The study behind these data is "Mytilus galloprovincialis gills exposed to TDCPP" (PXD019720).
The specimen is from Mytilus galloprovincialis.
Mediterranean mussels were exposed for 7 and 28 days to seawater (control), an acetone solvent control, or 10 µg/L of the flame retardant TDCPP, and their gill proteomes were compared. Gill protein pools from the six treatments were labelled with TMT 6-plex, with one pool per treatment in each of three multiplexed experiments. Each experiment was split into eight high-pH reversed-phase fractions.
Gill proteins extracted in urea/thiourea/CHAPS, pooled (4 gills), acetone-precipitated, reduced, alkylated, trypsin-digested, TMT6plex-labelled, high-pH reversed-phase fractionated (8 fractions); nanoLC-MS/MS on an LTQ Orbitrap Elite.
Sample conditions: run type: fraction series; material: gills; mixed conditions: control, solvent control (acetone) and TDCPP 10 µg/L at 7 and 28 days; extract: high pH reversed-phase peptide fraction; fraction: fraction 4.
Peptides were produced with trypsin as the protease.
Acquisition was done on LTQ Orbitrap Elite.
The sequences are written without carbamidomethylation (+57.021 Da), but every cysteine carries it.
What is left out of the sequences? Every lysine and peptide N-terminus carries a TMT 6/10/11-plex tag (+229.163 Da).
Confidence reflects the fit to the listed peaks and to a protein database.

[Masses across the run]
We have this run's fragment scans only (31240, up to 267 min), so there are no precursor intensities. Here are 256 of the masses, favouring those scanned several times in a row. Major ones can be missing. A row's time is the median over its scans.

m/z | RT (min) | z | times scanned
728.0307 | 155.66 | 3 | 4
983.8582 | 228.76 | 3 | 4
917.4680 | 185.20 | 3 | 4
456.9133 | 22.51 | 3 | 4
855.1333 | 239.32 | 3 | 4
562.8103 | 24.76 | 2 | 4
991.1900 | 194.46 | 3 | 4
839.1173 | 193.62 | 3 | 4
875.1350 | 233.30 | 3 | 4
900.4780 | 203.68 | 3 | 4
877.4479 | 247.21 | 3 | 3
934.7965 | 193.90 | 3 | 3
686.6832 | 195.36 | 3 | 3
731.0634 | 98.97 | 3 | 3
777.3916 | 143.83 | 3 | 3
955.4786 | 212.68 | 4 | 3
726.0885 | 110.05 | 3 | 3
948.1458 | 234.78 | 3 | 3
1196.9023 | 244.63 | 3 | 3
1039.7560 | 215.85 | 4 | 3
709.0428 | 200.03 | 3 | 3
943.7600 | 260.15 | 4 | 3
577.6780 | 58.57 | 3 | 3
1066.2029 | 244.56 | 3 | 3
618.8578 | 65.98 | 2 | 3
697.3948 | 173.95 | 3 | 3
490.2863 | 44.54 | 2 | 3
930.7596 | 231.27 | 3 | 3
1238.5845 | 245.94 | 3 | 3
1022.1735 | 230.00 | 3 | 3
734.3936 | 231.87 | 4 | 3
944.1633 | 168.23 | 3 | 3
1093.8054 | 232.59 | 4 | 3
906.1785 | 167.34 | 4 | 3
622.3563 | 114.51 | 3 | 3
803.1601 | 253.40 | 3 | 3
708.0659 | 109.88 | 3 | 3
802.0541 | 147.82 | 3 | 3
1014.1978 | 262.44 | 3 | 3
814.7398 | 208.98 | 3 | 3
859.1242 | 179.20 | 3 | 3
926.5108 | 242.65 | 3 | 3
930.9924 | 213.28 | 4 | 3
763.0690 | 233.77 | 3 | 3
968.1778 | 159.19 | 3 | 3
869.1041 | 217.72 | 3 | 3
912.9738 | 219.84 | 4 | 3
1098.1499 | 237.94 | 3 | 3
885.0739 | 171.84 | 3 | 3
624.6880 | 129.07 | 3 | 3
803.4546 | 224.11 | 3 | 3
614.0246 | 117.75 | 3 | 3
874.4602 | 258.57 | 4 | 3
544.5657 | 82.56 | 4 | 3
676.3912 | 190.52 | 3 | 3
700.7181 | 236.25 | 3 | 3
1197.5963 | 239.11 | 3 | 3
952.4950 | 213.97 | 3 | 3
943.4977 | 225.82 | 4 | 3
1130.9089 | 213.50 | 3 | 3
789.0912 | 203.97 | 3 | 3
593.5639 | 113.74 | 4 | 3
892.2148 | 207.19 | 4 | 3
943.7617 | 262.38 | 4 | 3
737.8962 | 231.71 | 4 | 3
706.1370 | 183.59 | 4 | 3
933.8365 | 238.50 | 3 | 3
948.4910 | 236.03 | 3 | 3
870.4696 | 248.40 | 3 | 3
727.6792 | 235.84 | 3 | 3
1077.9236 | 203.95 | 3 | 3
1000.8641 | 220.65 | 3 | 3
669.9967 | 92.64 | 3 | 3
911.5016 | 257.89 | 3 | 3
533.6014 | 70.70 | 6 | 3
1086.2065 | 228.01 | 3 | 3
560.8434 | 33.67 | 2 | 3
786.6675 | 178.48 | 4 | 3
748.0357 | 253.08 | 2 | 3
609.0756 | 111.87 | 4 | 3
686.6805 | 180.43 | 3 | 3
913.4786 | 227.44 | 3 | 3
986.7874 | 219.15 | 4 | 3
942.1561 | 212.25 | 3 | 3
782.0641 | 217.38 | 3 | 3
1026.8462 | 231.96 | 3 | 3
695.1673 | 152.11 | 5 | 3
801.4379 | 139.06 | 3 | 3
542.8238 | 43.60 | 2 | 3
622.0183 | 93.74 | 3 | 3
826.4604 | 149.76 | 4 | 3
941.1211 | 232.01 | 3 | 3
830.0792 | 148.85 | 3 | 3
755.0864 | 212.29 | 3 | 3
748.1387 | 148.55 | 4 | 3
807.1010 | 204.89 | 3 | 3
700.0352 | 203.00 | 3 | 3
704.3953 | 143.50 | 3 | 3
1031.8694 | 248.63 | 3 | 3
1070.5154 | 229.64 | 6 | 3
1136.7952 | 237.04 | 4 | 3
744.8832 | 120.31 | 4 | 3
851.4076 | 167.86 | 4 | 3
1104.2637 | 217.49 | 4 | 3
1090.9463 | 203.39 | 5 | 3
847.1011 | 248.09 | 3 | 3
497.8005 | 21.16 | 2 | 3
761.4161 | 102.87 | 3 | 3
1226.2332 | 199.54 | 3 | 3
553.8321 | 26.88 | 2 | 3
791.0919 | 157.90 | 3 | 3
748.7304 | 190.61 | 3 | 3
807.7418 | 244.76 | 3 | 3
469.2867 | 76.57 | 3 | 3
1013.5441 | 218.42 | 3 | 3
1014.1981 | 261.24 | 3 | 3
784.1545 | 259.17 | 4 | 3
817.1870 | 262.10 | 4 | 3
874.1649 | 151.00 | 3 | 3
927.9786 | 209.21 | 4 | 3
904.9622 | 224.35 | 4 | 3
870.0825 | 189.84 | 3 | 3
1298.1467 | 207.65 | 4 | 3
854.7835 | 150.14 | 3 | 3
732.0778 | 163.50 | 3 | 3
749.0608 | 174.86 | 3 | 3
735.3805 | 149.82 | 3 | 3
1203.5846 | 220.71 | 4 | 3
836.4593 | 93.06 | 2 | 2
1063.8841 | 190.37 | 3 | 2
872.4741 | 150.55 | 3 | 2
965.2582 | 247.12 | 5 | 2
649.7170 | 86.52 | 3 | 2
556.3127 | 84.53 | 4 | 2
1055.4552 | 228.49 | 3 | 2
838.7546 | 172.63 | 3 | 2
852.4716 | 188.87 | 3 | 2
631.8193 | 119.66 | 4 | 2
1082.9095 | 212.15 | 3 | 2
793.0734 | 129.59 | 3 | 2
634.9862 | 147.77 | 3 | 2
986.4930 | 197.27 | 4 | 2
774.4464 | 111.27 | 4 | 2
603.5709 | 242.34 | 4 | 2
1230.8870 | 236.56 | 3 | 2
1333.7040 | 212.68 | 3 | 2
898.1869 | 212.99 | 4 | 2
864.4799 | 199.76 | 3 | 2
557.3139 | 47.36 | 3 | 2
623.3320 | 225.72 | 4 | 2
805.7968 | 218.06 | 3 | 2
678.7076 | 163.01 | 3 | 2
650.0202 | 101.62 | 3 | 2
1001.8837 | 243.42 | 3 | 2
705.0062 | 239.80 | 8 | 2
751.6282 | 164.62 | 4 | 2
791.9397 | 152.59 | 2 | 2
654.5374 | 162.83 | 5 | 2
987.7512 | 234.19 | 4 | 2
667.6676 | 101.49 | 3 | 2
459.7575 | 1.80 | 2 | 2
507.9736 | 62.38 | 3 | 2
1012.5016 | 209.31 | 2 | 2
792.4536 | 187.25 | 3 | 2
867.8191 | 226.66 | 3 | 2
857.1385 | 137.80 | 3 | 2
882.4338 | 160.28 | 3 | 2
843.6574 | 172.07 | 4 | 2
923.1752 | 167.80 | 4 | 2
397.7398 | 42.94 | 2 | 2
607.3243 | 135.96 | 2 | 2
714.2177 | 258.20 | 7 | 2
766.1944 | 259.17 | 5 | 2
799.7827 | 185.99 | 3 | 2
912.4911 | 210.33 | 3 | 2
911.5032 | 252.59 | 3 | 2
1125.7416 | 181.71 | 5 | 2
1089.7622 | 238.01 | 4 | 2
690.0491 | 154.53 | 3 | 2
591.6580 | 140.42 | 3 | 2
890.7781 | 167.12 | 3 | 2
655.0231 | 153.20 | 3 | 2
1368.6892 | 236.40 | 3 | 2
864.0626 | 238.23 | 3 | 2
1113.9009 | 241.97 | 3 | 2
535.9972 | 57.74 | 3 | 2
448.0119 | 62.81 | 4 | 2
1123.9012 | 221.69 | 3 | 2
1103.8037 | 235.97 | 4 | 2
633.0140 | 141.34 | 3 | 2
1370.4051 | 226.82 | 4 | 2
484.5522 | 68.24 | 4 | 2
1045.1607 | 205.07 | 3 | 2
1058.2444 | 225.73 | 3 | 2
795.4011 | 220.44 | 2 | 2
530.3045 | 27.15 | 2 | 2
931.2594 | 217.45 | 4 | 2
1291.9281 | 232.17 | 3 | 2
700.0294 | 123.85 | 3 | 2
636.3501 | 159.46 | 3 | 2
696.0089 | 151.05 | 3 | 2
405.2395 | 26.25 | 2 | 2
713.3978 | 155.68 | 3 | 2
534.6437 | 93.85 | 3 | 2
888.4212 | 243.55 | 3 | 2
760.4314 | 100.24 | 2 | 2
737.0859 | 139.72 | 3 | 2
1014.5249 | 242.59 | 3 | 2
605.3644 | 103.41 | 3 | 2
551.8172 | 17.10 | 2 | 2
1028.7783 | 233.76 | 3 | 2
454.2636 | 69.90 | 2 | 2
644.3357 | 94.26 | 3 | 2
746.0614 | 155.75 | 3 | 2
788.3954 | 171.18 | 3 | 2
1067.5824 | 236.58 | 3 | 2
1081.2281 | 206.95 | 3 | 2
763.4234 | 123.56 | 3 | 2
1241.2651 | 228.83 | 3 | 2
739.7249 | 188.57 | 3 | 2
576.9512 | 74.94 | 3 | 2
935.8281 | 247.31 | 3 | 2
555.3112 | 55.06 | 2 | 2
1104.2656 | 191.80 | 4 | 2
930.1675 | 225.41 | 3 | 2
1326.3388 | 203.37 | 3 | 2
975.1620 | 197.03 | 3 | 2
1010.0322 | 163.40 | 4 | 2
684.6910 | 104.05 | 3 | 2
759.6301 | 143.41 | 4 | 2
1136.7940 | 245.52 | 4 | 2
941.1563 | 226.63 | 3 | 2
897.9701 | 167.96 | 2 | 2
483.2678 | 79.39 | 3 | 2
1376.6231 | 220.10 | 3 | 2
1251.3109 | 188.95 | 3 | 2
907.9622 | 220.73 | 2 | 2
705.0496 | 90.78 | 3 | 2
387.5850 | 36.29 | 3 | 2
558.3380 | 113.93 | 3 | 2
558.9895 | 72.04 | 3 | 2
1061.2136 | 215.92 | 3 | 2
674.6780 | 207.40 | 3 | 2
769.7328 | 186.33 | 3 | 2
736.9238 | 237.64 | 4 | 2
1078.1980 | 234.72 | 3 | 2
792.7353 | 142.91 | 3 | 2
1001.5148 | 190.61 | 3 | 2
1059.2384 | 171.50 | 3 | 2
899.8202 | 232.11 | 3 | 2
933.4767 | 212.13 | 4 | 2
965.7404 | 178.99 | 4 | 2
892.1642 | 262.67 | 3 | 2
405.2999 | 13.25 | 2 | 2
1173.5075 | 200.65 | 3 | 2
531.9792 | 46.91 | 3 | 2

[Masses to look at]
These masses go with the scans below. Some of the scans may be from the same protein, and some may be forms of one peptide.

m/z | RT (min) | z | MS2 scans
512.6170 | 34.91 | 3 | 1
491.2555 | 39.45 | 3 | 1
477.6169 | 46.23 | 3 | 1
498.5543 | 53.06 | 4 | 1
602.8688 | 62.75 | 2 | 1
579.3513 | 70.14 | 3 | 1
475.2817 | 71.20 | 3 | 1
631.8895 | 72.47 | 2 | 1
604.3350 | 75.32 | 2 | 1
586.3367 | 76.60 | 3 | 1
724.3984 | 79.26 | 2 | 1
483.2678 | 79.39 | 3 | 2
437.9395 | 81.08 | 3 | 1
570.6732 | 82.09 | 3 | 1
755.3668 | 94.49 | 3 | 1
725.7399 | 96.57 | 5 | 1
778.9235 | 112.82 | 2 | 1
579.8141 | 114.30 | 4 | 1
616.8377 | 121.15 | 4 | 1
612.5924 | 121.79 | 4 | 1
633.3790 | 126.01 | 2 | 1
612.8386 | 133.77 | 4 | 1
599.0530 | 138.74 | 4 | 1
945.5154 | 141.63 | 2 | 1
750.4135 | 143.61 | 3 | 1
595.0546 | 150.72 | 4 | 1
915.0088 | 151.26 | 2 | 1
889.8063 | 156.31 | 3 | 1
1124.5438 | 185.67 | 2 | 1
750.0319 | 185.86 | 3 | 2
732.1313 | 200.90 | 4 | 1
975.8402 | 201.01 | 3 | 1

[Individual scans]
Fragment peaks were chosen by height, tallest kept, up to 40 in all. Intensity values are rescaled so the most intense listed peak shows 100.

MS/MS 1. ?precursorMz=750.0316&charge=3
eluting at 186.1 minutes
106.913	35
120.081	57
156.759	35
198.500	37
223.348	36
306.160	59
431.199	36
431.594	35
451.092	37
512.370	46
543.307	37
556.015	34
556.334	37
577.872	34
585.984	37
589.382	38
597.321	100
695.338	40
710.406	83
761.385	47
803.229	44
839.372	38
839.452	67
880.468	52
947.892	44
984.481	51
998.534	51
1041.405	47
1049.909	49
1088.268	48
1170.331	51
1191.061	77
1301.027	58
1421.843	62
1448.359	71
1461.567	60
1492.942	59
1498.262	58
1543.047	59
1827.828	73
Assignments:
120.081: imm(F)
306.160: y2+
597.321: b3+
710.406: b4+
839.452: b5+
Assignment: GYFIEPTVFSDVNEDMR
Estimated confidence: 90%

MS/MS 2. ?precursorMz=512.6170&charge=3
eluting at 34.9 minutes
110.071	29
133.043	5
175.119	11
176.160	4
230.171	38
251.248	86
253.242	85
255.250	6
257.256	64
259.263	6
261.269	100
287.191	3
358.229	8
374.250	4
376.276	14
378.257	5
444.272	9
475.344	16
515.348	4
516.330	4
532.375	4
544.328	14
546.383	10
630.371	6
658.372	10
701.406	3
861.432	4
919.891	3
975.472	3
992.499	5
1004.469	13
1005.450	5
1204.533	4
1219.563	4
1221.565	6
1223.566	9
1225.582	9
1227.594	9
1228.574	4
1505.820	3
Assignments:
133.043: imm(C(cam))
175.119: y1+
230.171: tag ion
287.191: b1+
358.229: b2+
515.348: y2-NH3+
516.330: a4+
532.375: y2+
544.328: b4+
630.371: y3-NH3+
658.372: b5+
701.406: y4-NH3+
861.432: y5-NH3+
975.472: y6-NH3+
992.499: y6+
1004.469: b8+
Assignment: GASVNCADKR
Estimated confidence: 90%

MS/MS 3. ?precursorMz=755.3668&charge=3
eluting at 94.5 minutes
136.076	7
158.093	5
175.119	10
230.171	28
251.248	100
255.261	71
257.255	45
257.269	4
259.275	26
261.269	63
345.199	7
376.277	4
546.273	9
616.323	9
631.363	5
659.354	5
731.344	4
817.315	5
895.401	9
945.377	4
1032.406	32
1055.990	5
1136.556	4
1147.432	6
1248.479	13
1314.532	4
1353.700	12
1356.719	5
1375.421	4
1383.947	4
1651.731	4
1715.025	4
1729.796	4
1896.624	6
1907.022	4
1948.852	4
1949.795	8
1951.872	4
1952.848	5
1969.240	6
Assignments:
136.076: imm(Y)
158.093: y1-NH3+
175.119: y1+
230.171: tag ion
345.199: b1+
546.273: b3+
631.363: a4+
659.354: b4+
817.315: y6+
945.377: y7+
1032.406: y8+
1147.432: y9+
1248.479: y10+
Assignment: DNSLKTDSQYCMGMR
Estimated confidence: 99%

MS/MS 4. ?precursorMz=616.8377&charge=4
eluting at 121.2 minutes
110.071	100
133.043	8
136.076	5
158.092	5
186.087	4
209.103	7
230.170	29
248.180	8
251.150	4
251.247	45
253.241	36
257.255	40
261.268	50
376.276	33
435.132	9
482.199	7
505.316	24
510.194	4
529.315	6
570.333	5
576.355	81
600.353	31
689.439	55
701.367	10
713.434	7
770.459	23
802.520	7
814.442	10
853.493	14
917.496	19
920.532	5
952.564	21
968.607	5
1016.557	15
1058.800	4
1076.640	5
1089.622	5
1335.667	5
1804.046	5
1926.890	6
Assignments:
110.071: imm(H)
209.103: int(HA)
230.170: tag ion
251.150: int(HL)
376.276: y1+
505.316: y2+
529.315: b3+
576.355: y3+
600.353: b4+
689.439: y4+
713.434: b5+
770.459: b6+
802.520: y5+
853.493: b7-CH4SO+
917.496: b7+
952.564: b8-CH4SO+
1016.557: b8+
1089.622: b9-CH4SO+
1335.667: b11-H2O+
Assignment: ELGALGM(ox)VHAEN(deam)GHLIAEK
Estimated confidence: 90%

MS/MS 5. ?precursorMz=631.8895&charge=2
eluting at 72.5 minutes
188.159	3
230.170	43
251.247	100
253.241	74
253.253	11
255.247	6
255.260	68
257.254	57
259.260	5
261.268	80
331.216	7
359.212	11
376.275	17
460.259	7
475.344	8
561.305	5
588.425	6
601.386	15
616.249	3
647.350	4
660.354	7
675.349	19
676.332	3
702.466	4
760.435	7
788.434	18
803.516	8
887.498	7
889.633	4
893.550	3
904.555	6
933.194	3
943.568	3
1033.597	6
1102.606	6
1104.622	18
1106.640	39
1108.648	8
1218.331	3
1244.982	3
Assignments:
230.170: tag ion
331.216: a1+
359.212: b1+
376.275: y1+
460.259: b2+
475.344: y2+
561.305: b3+
588.425: y3+
647.350: a4+
675.349: b4+
702.466: y4+
760.435: a5+
788.434: b5+
803.516: y5+
887.498: b6+
904.555: y6+
Assignment: ETTNIVK
Estimated confidence: 99%

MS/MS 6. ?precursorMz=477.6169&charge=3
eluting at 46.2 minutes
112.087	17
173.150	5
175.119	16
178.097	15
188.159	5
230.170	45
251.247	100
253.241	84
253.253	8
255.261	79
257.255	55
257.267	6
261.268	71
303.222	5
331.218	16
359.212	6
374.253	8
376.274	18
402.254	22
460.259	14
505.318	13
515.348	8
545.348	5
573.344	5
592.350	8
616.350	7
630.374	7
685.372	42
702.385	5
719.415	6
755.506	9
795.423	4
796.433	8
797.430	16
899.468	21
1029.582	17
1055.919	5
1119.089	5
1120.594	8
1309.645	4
Assignments:
112.087: imm(R-NH3)
175.119: y1+
230.170: tag ion
303.222: a1+
331.218: b1+
402.254: b2+
515.348: y2-NH3+
630.374: y3-NH3+
685.372: b5+
899.468: b7+
1029.582: y7+
Assignment: TAPADVDKR
Estimated confidence: 98%

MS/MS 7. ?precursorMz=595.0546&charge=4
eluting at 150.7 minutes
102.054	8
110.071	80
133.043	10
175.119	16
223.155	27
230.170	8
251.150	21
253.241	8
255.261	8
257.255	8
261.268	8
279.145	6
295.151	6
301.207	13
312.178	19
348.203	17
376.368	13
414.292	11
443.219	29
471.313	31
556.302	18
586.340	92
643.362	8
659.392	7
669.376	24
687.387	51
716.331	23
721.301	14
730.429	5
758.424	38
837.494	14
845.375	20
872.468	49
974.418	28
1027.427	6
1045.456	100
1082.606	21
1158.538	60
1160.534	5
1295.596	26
Assignments:
102.054: imm(E)
110.071: imm(H)
133.043: imm(C(cam))
175.119: y1+
223.155: int(LH-CO)
230.170: tag ion
251.150: int(LH)
295.151: y2-NH3+
301.207: b1+
312.178: y2+
348.203: int(PLH)
414.292: b2+
443.219: y3+
471.313: b3+
556.302: y4+
586.340: b4+
659.392: a5+
669.376: b5-H2O+
687.387: b5+
716.331: y5+
730.429: a6+
758.424: b6+
845.375: y6+
872.468: b7+
974.418: y7+
1045.456: y8+
1082.606: b9+
1158.538: y9+
1295.596: y10+
Assignment: ALGDTANPLHIAEECLMHR
Estimated confidence: 99%

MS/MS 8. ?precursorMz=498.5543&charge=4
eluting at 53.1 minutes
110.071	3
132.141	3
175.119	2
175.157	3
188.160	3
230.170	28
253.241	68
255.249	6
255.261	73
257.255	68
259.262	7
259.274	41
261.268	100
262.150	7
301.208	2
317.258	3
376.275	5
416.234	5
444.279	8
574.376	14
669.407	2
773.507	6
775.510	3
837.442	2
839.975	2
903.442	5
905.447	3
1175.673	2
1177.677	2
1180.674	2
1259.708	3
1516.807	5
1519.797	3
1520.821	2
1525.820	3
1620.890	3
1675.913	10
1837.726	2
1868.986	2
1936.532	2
Assignments:
230.170: tag ion
301.208: b1+
376.275: y1+
416.234: b2+
574.376: y3+
Assignment: ADGKDDKPTK
Estimated confidence: 90%

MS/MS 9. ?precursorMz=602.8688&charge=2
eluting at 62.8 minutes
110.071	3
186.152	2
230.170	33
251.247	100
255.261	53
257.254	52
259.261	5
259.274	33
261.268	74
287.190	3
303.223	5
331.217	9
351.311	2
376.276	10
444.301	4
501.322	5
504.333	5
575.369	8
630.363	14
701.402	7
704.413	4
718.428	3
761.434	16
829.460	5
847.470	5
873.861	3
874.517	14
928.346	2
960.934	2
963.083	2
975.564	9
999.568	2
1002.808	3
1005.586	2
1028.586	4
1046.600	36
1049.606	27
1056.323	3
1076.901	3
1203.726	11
Assignments:
230.170: tag ion
303.223: a1+
331.217: b1+
376.276: y1+
444.301: b2+
501.322: b3+
504.333: y2+
575.369: y3+
630.363: b4+
701.402: b5+
704.413: y4+
761.434: y5+
829.460: b6+
874.517: y6+
Assignment: TLGEAQK
Estimated confidence: 99%

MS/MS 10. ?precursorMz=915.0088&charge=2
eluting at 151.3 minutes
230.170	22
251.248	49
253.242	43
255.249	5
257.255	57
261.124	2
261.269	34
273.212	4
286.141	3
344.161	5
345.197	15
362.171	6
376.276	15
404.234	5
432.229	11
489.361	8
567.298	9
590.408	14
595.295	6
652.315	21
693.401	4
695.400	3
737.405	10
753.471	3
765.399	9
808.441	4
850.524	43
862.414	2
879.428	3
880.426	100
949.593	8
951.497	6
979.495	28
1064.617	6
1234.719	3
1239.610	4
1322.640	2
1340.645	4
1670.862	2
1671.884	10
Assignments:
230.170: tag ion
261.124: int(PY)
286.141: int(GID)
344.161: int(PYT-H2O)
345.197: b1+
362.171: int(PYT)
376.276: y1+
404.234: a2+
432.229: b2+
489.361: y2+
567.298: a3+
590.408: y3+
595.295: b3+
652.315: b4+
737.405: a5+
753.471: y4+
765.399: b5+
850.524: y5+
862.414: b6-H2O+
880.426: b6+
949.593: y6+
951.497: a7+
979.495: b7+
1064.617: y7+
1234.719: y9+
1239.610: b9+
1322.640: b10-H2O+
Assignment: DSYGIDVPYTIK
Estimated confidence: 99%

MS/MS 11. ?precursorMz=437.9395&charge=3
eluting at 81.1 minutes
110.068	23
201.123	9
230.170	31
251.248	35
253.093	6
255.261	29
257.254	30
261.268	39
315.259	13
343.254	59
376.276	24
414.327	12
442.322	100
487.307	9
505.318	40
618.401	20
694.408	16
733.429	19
Assignments:
230.170: tag ion
253.093: int(HD)
315.259: a1+
343.254: b1+
376.276: y1+
414.327: a2+
442.322: b2+
487.307: y2-H2O+
505.318: y2+
618.401: y3+
694.408: b4+
733.429: y4+
Assignment: LVHDIEK
Estimated confidence: 99%

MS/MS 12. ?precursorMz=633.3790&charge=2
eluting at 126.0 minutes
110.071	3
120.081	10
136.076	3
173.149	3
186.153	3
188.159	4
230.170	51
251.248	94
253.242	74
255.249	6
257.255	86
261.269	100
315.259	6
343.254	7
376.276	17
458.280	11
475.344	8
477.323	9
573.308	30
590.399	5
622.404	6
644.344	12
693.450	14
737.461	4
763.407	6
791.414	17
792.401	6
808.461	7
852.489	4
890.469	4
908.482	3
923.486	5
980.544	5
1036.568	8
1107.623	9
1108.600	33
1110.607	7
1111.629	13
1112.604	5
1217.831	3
Assignments:
120.081: imm(F)
230.170: tag ion
315.259: a1+
343.254: b1+
376.276: y1+
458.280: b2+
475.344: y2+
573.308: b3+
622.404: y3+
644.344: b4+
693.450: y4+
791.414: b5+
890.469: b6+
Assignment: LDDAFVK
Estimated confidence: 99%

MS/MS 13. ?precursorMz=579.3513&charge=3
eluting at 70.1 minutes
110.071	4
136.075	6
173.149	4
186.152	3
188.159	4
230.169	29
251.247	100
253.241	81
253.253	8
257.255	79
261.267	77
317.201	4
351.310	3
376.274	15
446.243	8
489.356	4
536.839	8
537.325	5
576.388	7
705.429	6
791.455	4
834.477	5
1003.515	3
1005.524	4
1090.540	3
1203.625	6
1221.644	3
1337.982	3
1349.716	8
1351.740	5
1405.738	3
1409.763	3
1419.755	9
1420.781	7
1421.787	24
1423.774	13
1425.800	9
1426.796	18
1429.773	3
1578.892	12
Assignments:
230.169: tag ion
317.201: b1+
376.274: y1+
446.243: b2+
489.356: y2+
576.388: y3+
705.429: y4+
834.477: y5+
Assignment: SEVKEESIK
Estimated confidence: 90%

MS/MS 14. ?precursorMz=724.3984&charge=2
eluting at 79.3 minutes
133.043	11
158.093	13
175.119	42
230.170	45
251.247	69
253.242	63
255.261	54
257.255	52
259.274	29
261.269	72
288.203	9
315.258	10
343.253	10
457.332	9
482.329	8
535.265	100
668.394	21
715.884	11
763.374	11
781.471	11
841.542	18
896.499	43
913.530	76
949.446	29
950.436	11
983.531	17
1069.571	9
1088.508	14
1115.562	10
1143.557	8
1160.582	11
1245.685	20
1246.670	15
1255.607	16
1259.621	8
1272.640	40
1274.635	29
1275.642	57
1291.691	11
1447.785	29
Assignments:
133.043: imm(C(cam))
158.093: y1-NH3+
175.119: y1+
230.170: tag ion
288.203: y2+
315.258: a1+
343.253: b1+
482.329: b2-NH3+
535.265: y4+
668.394: b4-NH3+
715.884: prec-NH3++
763.374: y6+
781.471: b5-NH3+
896.499: b6-NH3+
913.530: b6+
949.446: y8+
983.531: b7-NH3+
1088.508: y9-NH3+
1143.557: b8-NH3+
1160.582: b8+
1447.785: prec+
Assignment: LRGEIDSCLR
Estimated confidence: 99%

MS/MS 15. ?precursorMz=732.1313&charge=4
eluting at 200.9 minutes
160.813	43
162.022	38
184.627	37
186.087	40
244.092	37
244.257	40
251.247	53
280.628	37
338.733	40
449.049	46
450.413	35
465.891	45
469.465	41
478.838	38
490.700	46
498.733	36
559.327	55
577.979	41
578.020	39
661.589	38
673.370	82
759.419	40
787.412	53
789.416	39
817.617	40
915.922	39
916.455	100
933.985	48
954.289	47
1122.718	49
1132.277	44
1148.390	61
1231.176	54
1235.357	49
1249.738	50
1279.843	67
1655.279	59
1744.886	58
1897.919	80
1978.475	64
Assignments:
559.327: b3+
673.370: b4+
759.419: a5+
787.412: b5+
789.416: y11-NH3++
916.455: b6+
Assignment: SELNNEVNAMATEIENLKEYR
Estimated confidence: 60%

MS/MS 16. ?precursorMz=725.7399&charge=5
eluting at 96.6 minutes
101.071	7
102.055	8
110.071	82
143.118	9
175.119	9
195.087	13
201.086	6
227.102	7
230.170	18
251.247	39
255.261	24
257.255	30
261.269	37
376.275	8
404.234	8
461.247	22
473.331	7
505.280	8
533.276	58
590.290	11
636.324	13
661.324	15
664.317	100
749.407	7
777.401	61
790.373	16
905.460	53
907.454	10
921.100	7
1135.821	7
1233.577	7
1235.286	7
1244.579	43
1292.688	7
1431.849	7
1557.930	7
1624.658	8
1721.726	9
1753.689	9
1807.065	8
Assignments:
101.071: imm(Q)
102.055: imm(E)
110.071: imm(H)
175.119: y1+
195.087: int(HG)
201.086: int(EA)
227.102: int(PE)
230.170: tag ion
404.234: b2+
461.247: y4+
505.280: a3+
533.276: b3+
590.290: y5+
636.324: a4+
661.324: y6+
664.317: b4+
749.407: a5+
777.401: b5+
790.373: y7+
905.460: b6+
1244.579: y11+
Assignment: SSEMIQHGITGPEAHEMCRPEEVEAEATNR
Estimated confidence: 90%

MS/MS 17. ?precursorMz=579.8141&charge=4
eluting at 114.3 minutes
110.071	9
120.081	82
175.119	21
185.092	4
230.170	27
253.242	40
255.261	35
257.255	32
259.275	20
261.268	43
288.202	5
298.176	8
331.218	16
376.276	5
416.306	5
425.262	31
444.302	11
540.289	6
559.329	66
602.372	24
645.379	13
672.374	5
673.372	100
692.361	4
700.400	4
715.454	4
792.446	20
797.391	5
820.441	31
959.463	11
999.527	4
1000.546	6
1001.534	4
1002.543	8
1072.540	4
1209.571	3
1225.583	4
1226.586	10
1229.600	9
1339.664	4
Assignments:
110.071: imm(H)
120.081: imm(F)
175.119: y1+
230.170: tag ion
288.202: y2+
331.218: b1+
416.306: a2+
425.262: y3+
444.302: b2+
540.289: y4+
559.329: b3+
645.379: a4+
673.372: b4+
692.361: y9++
792.446: a5+
797.391: y6+
820.441: b5+
Assignment: TLDNFLNDKQEDHLR
Estimated confidence: 99%

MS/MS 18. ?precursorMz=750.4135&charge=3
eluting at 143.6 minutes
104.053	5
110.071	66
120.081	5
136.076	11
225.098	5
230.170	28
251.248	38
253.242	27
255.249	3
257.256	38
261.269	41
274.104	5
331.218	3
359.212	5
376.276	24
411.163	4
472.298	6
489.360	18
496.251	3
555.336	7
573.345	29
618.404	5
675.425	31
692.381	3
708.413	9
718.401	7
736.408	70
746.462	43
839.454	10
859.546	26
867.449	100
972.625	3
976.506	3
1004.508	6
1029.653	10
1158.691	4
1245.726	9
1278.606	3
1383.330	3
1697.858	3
Assignments:
104.053: imm(M)
110.071: imm(H)
136.076: imm(Y)
225.098: int(HS)
230.170: tag ion
274.104: int(SEG)
331.218: a1+
359.212: b1+
376.276: y1+
411.163: int(HSEG)
472.298: b2+
489.360: y2+
555.336: b3-H2O+
573.345: b3+
618.404: y3+
675.425: y4+
708.413: a4+
718.401: b4-H2O+
736.408: b4+
746.462: y5+
839.454: a5+
859.546: y6+
867.449: b5+
972.625: y7+
1004.508: b6+
1029.653: y8+
1158.691: y9+
1245.726: y10+
Assignment: ELTYMHSEGILAGELK
Estimated confidence: 99%

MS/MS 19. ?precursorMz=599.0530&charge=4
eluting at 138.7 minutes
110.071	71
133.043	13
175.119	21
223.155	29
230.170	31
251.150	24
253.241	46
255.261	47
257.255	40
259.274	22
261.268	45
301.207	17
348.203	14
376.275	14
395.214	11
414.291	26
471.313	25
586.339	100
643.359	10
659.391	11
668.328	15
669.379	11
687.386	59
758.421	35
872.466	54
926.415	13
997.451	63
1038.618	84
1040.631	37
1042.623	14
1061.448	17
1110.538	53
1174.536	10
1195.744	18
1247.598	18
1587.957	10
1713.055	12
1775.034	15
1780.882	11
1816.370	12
Relative to scan 7, this peptide measures about 15.99 Da heavier. The peaks in common include scan 7's b1+, b2+, b3+, b4+, b5+, b6+, b7+ and y1+. Moved by the same mass: scan 7's y8+ to 1061.448, y9+ to 1174.536.
Assignments:
110.071: imm(H)
133.043: imm(C(cam))
175.119: y1+
230.170: tag ion
301.207: b1+
348.203: int(PLH)
395.214: y3-CH4SO+
414.291: b2+
471.313: b3+
586.339: b4+
659.391: a5+
668.328: y5-CH4SO+
669.379: b5-H2O+
687.386: b5+
758.421: b6+
872.466: b7+
926.415: y7-CH4SO+
997.451: y8-CH4SO+
1061.448: y8+
1110.538: y9-CH4SO+
1174.536: y9+
1247.598: y10-CH4SO+
Assignment: ALGDTANPLHIAEECLM(ox)HR
Estimated confidence: 99%

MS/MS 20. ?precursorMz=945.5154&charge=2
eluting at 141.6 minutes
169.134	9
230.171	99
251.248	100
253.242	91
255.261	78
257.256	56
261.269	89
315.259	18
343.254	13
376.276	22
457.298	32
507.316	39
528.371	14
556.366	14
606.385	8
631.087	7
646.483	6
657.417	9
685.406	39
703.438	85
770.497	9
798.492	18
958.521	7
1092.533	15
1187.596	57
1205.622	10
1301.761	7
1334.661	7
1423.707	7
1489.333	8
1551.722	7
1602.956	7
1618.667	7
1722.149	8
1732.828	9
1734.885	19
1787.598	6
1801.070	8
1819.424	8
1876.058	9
Assignments:
230.171: tag ion
315.259: a1+
343.254: b1+
376.276: y1+
457.298: b2+
507.316: y2+
528.371: a3+
556.366: b3+
606.385: y3+
657.417: a4+
685.406: b4+
703.438: y4+
770.497: a5+
798.492: b5+
958.521: b6+
1092.533: y7+
1187.596: b8+
1205.622: y8+
1334.661: y9+
Assignment: INVELCNDPVMK
Estimated confidence: 99%

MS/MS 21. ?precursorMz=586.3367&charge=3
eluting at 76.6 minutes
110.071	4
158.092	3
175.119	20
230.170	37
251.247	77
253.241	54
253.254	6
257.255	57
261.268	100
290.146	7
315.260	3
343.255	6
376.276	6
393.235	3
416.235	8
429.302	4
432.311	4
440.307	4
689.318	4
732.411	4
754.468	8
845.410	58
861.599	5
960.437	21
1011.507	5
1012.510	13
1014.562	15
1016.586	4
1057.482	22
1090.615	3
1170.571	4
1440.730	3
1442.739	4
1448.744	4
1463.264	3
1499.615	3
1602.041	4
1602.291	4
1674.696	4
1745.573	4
Assignments:
158.092: y1-NH3+
175.119: y1+
230.170: tag ion
290.146: y2+
689.318: y6+
845.410: y8+
960.437: y9+
1057.482: y10+
1170.571: y11+
Assignment: KIPN(deam)GVNGVEDR
Estimated confidence: 99%

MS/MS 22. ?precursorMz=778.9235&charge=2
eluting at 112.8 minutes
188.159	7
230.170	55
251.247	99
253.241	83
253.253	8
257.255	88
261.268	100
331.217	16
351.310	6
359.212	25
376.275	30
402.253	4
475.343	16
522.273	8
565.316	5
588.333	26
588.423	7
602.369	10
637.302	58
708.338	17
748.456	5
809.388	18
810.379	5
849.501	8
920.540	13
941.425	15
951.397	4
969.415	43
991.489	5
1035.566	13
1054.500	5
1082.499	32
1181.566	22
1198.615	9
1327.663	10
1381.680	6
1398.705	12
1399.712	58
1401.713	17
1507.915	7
Assignments:
230.170: tag ion
331.217: a1+
359.212: b1+
376.275: y1+
475.343: y2+
522.273: b2+
588.423: y3+
637.302: b3+
708.338: b4+
748.456: y4+
809.388: b5+
849.501: y5+
920.540: y6+
941.425: a6+
951.397: b6-H2O+
969.415: b6+
1035.566: y7+
1054.500: a7+
1082.499: b7+
1181.566: b8+
Assignment: EYDATCLVK
Estimated confidence: 99%

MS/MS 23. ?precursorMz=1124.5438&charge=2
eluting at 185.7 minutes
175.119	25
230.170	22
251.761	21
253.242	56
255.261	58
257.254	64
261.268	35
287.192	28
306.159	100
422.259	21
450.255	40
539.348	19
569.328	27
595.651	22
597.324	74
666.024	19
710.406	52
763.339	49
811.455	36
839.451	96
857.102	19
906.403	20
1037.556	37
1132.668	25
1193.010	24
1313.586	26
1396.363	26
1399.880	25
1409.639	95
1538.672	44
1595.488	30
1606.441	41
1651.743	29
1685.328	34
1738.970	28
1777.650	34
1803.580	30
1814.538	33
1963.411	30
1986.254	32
The same neutral mass as scan 1, at another charge and at about the same time. Shared peaks include scan 1's b3+, b4+, b5+ and y2+.
Assignments:
175.119: y1+
230.170: tag ion
287.192: b1+
306.159: y2+
422.259: a2+
450.255: b2+
569.328: a3+
597.324: b3+
710.406: b4+
763.339: y6+
811.455: a5+
839.451: b5+
1037.556: b7+
1409.639: y12+
1538.672: y13+
Assignment: GYFIEPTVFSDVNEDMR
Estimated confidence: 99%

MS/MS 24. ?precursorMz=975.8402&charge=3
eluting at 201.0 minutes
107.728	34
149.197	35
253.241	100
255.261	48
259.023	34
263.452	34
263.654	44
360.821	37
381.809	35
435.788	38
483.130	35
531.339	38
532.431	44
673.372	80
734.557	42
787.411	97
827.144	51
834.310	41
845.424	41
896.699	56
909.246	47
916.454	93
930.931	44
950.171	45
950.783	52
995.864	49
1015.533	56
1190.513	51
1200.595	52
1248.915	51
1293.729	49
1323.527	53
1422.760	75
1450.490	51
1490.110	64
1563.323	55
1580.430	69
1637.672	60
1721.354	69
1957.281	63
Assignments:
531.339: a3+
673.372: b4+
787.411: b5+
916.454: b6+
1015.533: b7+
1200.595: b9+
1293.729: y8+
1422.760: y9+
Assignment: SELNNEVNAMATEIENLKEYR
Estimated confidence: 90%

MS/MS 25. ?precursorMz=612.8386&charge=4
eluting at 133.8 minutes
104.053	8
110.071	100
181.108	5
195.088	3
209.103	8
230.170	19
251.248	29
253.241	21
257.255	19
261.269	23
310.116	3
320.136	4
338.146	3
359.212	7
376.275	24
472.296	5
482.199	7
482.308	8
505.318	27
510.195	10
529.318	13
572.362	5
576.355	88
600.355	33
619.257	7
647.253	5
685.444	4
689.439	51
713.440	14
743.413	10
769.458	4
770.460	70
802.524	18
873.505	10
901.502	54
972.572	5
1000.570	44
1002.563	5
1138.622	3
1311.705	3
Compared with scan 4, the neutral mass is about 16.00 Da lighter. Shared peaks include that scan's b4+, b5+, b6+, y1+, y2+, y3+, y4+ and y5+. Moved by the same mass: scan 4's b7+ to 901.502, b8+ to 1000.570.
Assignments:
104.053: imm(M)
110.071: imm(H)
181.108: int(HA-CO)
195.088: int(GH)
209.103: int(HA)
230.170: tag ion
310.116: int(N(deam)GH)
320.136: int(HAE-H2O)
338.146: int(HAE)
359.212: b1+
376.275: y1+
472.296: b2+
505.318: y2+
529.318: b3+
572.362: a4+
576.355: y3+
600.355: b4+
685.444: a5+
689.439: y4+
713.440: b5+
770.460: b6+
802.524: y5+
873.505: a7+
901.502: b7+
972.572: a8+
1000.570: b8+
1311.705: y10+
Assignment: ELGALGMVHAEN(deam)GHLIAEK
Estimated confidence: 90%

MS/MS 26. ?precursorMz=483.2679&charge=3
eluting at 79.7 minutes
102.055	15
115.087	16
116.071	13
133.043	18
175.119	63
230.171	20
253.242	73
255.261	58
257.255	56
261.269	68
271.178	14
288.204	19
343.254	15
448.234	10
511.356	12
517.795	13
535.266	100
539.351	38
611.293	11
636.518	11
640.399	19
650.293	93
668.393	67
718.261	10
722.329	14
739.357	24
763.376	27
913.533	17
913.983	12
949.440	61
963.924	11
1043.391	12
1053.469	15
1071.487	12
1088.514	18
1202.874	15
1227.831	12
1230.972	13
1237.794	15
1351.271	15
The same neutral mass as scan 14, in a different charge state and at about the same time. Shared peaks include that scan's b1+, b6+, y1+, y2+, y4+, y6+ and y8+.
Assignments:
102.055: imm(E)
133.043: imm(C(cam))
175.119: y1+
230.171: tag ion
271.178: y2-NH3+
288.204: y2+
343.254: b1+
448.234: y3+
535.266: y4+
539.351: b3-NH3+
650.293: y5+
668.393: b4-NH3+
763.376: y6+
913.533: b6+
949.440: y8+
1088.514: y9-NH3+
Assignment: LRGEIDSCLR
Estimated confidence: 99%

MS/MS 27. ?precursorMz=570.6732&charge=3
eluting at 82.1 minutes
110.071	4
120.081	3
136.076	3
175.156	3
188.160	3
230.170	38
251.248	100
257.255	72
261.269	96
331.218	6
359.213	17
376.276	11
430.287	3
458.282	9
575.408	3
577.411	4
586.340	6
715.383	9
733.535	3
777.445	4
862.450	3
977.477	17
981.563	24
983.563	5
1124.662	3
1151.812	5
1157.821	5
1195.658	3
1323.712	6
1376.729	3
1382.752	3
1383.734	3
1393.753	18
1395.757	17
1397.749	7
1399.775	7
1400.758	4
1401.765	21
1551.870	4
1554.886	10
Assignments:
120.081: imm(F)
230.170: tag ion
331.218: a1+
359.213: b1+
376.276: y1+
430.287: a2+
458.282: b2+
586.340: b3+
715.383: b4+
733.535: y2+
862.450: b5+
977.477: b6+
1124.662: y5+
Assignment: EVQEFDKK
Estimated confidence: 99%

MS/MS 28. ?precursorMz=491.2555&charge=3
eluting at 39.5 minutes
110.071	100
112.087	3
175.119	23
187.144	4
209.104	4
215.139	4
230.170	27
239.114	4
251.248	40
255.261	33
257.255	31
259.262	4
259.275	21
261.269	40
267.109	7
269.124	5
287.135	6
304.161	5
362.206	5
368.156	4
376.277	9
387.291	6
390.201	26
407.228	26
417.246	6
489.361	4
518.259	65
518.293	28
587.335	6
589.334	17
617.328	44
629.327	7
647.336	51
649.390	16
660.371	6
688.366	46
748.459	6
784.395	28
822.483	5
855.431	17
Assignments:
110.071: imm(H)
112.087: imm(R-NH3)
175.119: y1+
187.144: int(TI-CO)
209.104: int(AH)
215.139: int(TI)
230.170: tag ion
239.114: int(HE-CO)
267.109: int(HE)
287.135: y2-NH3+
304.161: y2+
362.206: a1+
368.156: int(HET)
390.201: b1+
417.246: y3+
518.259: b2+
518.293: y4+
589.334: a3+
617.328: b3+
629.327: y5-H2O+
647.336: y5+
660.371: a4+
688.366: b4+
784.395: y6+
855.431: y7+
Assignment: CQVAHETIER
Estimated confidence: 99%

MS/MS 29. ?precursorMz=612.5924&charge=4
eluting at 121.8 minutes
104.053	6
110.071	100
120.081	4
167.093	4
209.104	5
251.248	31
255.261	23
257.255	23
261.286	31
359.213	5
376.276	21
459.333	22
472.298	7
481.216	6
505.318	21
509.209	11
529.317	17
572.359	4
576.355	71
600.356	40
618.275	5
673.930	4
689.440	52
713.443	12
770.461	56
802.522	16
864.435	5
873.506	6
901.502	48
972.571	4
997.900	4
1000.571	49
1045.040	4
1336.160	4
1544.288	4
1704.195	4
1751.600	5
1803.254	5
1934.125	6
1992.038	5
Against scan 25, this peptide measures about 0.98 Da lighter. Recurring here: that scan's b6+, b7+, b8+, y1+, y2+, y3+, y4+ and y5+.
Assignments:
104.053: imm(M)
110.071: imm(H)
209.104: int(HA)
359.213: b1+
376.276: y1+
472.298: b2+
505.318: y2+
529.317: b3+
572.359: a4+
576.355: y3+
600.356: b4+
689.440: y4+
713.443: b5+
770.461: b6+
802.522: y5+
873.506: a7+
901.502: b7+
972.571: a8+
1000.571: b8+
Assignment: ELGALGMVHAENGHLIAEK
Estimated confidence: 99%

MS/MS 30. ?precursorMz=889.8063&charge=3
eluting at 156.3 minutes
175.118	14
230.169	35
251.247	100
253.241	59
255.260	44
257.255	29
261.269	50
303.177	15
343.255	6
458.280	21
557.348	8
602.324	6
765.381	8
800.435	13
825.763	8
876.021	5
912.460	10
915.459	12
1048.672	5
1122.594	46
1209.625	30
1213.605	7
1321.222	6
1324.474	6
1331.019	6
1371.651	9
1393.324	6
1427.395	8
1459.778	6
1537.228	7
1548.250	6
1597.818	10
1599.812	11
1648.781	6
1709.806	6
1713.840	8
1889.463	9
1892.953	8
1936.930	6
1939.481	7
Assignments:
175.118: y1+
230.169: tag ion
303.177: y2+
343.255: b1+
458.280: b2+
557.348: b3+
602.324: y5+
765.381: y6+
800.435: b5+
912.460: y7+
915.459: b6+
1122.594: y9+
1209.625: y10+
Assignment: LDVQDDEGKSPLFYAVEQR
Estimated confidence: 99%

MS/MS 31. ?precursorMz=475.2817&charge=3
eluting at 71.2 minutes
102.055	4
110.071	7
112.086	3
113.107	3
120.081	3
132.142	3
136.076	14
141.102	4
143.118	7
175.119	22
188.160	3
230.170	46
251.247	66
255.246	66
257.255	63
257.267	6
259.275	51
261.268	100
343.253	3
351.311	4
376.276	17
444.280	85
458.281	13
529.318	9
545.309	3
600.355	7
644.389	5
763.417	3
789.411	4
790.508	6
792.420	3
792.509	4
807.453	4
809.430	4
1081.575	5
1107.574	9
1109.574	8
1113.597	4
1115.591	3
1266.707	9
Assignments:
102.055: imm(E)
112.086: imm(R-NH3)
136.076: imm(Y)
175.119: y1+
230.170: tag ion
343.253: b1+
458.281: b2+
529.318: b3+
600.355: b4+
644.389: y3-NH3+
763.417: b5+
807.453: y4-NH3+
1081.575: y7+
Assignment: LDAAYKER
Estimated confidence: 90%

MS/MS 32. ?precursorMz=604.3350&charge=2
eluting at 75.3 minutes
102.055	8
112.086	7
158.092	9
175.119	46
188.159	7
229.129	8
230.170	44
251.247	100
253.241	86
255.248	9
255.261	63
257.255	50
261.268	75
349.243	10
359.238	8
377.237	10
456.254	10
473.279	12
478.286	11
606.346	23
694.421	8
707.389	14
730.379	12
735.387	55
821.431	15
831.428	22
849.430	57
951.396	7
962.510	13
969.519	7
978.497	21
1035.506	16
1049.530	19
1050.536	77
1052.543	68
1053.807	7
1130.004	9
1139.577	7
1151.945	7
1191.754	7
Assignments:
102.055: imm(E)
112.086: imm(R-NH3)
158.092: y1-NH3+
175.119: y1+
229.129: y2-NH3+
230.170: tag ion
349.243: a1+
359.238: y3+
377.237: b1+
456.254: y4-NH3+
473.279: y4+
478.286: b2+
606.346: b3+
707.389: a4+
730.379: y6+
735.387: b4+
821.431: a5+
831.428: y7+
849.430: b5+
962.510: b6+
Assignment: FTQENIAR
Estimated confidence: 99%

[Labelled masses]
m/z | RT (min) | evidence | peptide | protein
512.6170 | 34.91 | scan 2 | GASVNCADKR | Uncharacterized protein (A0A8B6FD06)
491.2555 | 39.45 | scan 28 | CQVAHETIER | Uncharacterized protein (A0A8B6FD06)
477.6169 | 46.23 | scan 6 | TAPADVDKR | Uncharacterized protein (A0A8B6FD06)
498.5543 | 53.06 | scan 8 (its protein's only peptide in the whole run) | ADGKDDKPTK | 60S ribosomal protein L7a (A0A8B6FKT0) (rests on one peptide)
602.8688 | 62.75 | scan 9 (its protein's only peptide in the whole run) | TLGEAQK | Collagen, type VI, alpha (A0A8B6E4D6) (rests on one peptide)
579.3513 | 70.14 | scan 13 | SEVKEESIK | ADF-H domain-containing protein (A0A8B6CBH0)
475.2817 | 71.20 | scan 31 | LDAAYKER | YTH domain-containing family protein (A0A8B6H3F8)
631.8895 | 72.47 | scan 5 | ETTNIVK | Uncharacterized protein (A0A8B6FD06)
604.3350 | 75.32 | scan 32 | FTQENIAR | Tektin (A0A8B6HQ37)
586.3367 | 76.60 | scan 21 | KIPN(deam)GVNGVEDR | dihydropyrimidinase (A0A8B6H9E3)
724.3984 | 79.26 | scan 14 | LRGEIDSCLR | Tektin (A0A8B6HQ37)
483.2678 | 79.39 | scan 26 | LRGEIDSCLR | Tektin (A0A8B6HQ37)
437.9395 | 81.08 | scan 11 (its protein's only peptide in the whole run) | LVHDIEK | Dynein axonemal assembly factor 10 (A0A8B6D802) (rests on one peptide)
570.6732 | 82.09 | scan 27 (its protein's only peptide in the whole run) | EVQEFDKK | Mitochondrial pyruvate carrier (A0A8B6DV68) (rests on one peptide)
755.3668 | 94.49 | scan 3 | DNSLKTDSQYCMGMR | Tektin (A0A8B6HQ37)
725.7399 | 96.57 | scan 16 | SSEMIQHGITGPEAHEMCRPEEVEAEATNR | dihydropyrimidinase (A0A8B6H9E3)
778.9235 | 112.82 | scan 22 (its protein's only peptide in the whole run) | EYDATCLVK | S-formylglutathione hydrolase (A0A8B6ED11) (rests on one peptide)
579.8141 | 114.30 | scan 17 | TLDNFLNDKQEDHLR | Protein kinase domain-containing protein (A0A8B6EB92)
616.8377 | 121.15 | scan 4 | ELGALGM(ox)VHAEN(deam)GHLIAEK | dihydropyrimidinase (A0A8B6H9E3)
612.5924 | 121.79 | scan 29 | ELGALGMVHAENGHLIAEK | dihydropyrimidinase (A0A8B6H9E3)
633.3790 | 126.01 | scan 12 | LDDAFVK | DnaJ homolog subfamily C member 7 (A0A8B6FTQ0)
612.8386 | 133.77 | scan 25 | ELGALGMVHAEN(deam)GHLIAEK | dihydropyrimidinase (A0A8B6H9E3)
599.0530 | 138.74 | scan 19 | ALGDTANPLHIAEECLM(ox)HR | Tektin (A0A8B6HQ37)
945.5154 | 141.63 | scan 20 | INVELCNDPVMK | Tektin (A0A8B6HQ37)
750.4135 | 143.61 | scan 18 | ELTYMHSEGILAGELK | glutamine--fructose-6-phosphate transaminase (isomerizing) (A0A8B6EZL0)
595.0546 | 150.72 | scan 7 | ALGDTANPLHIAEECLMHR | Tektin (A0A8B6HQ37)
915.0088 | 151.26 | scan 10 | DSYGIDVPYTIK | Omega-crystallin (A0A8B6GKQ4)
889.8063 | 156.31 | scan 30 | LDVQDDEGKSPLFYAVEQR | Uncharacterized protein (A0A8B6FD06)
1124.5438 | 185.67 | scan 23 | GYFIEPTVFSDVNEDMR | Omega-crystallin (A0A8B6GKQ4)
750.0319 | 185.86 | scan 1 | GYFIEPTVFSDVNEDMR | Omega-crystallin (A0A8B6GKQ4)
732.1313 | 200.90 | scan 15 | SELNNEVNAMATEIENLKEYR (uncertain) | Tektin (A0A8B6HQ37), if the peptide is right
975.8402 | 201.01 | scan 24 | SELNNEVNAMATEIENLKEYR | Tektin (A0A8B6HQ37)

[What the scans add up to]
- Scans 1, 10 and 23: 2 peptides of Omega-crystallin (MGAL_10B023521, A0A8B6GKQ4). These scans cover residues 111-122 and 373-389 of its 540 residues.
- Scans 2, 5, 6, 28 and 30: 5 peptides of Uncharacterized protein (MGAL_10B005399, A0A8B6FD06). These scans cover residues 72-81, 108-116, 223-232, 391-409 and 510-516 of its 596 residues.
- Scans 3, 7, 14, 19, 20, 24, 26 and 32: 6 peptides of Tektin (MGAL_10B037938, A0A8B6HQ37). These scans cover residues 152-172, 178-196, 297-304, 315-324, 401-412 and 457-471 of its 489 residues. Scan 15 may belong here too.
- Scans 4, 16, 21, 25 and 29: 3 peptides of dihydropyrimidinase (MGAL_10B083983, A0A8B6H9E3). These scans cover residues 234-282 and 394-405 of its 622 residues.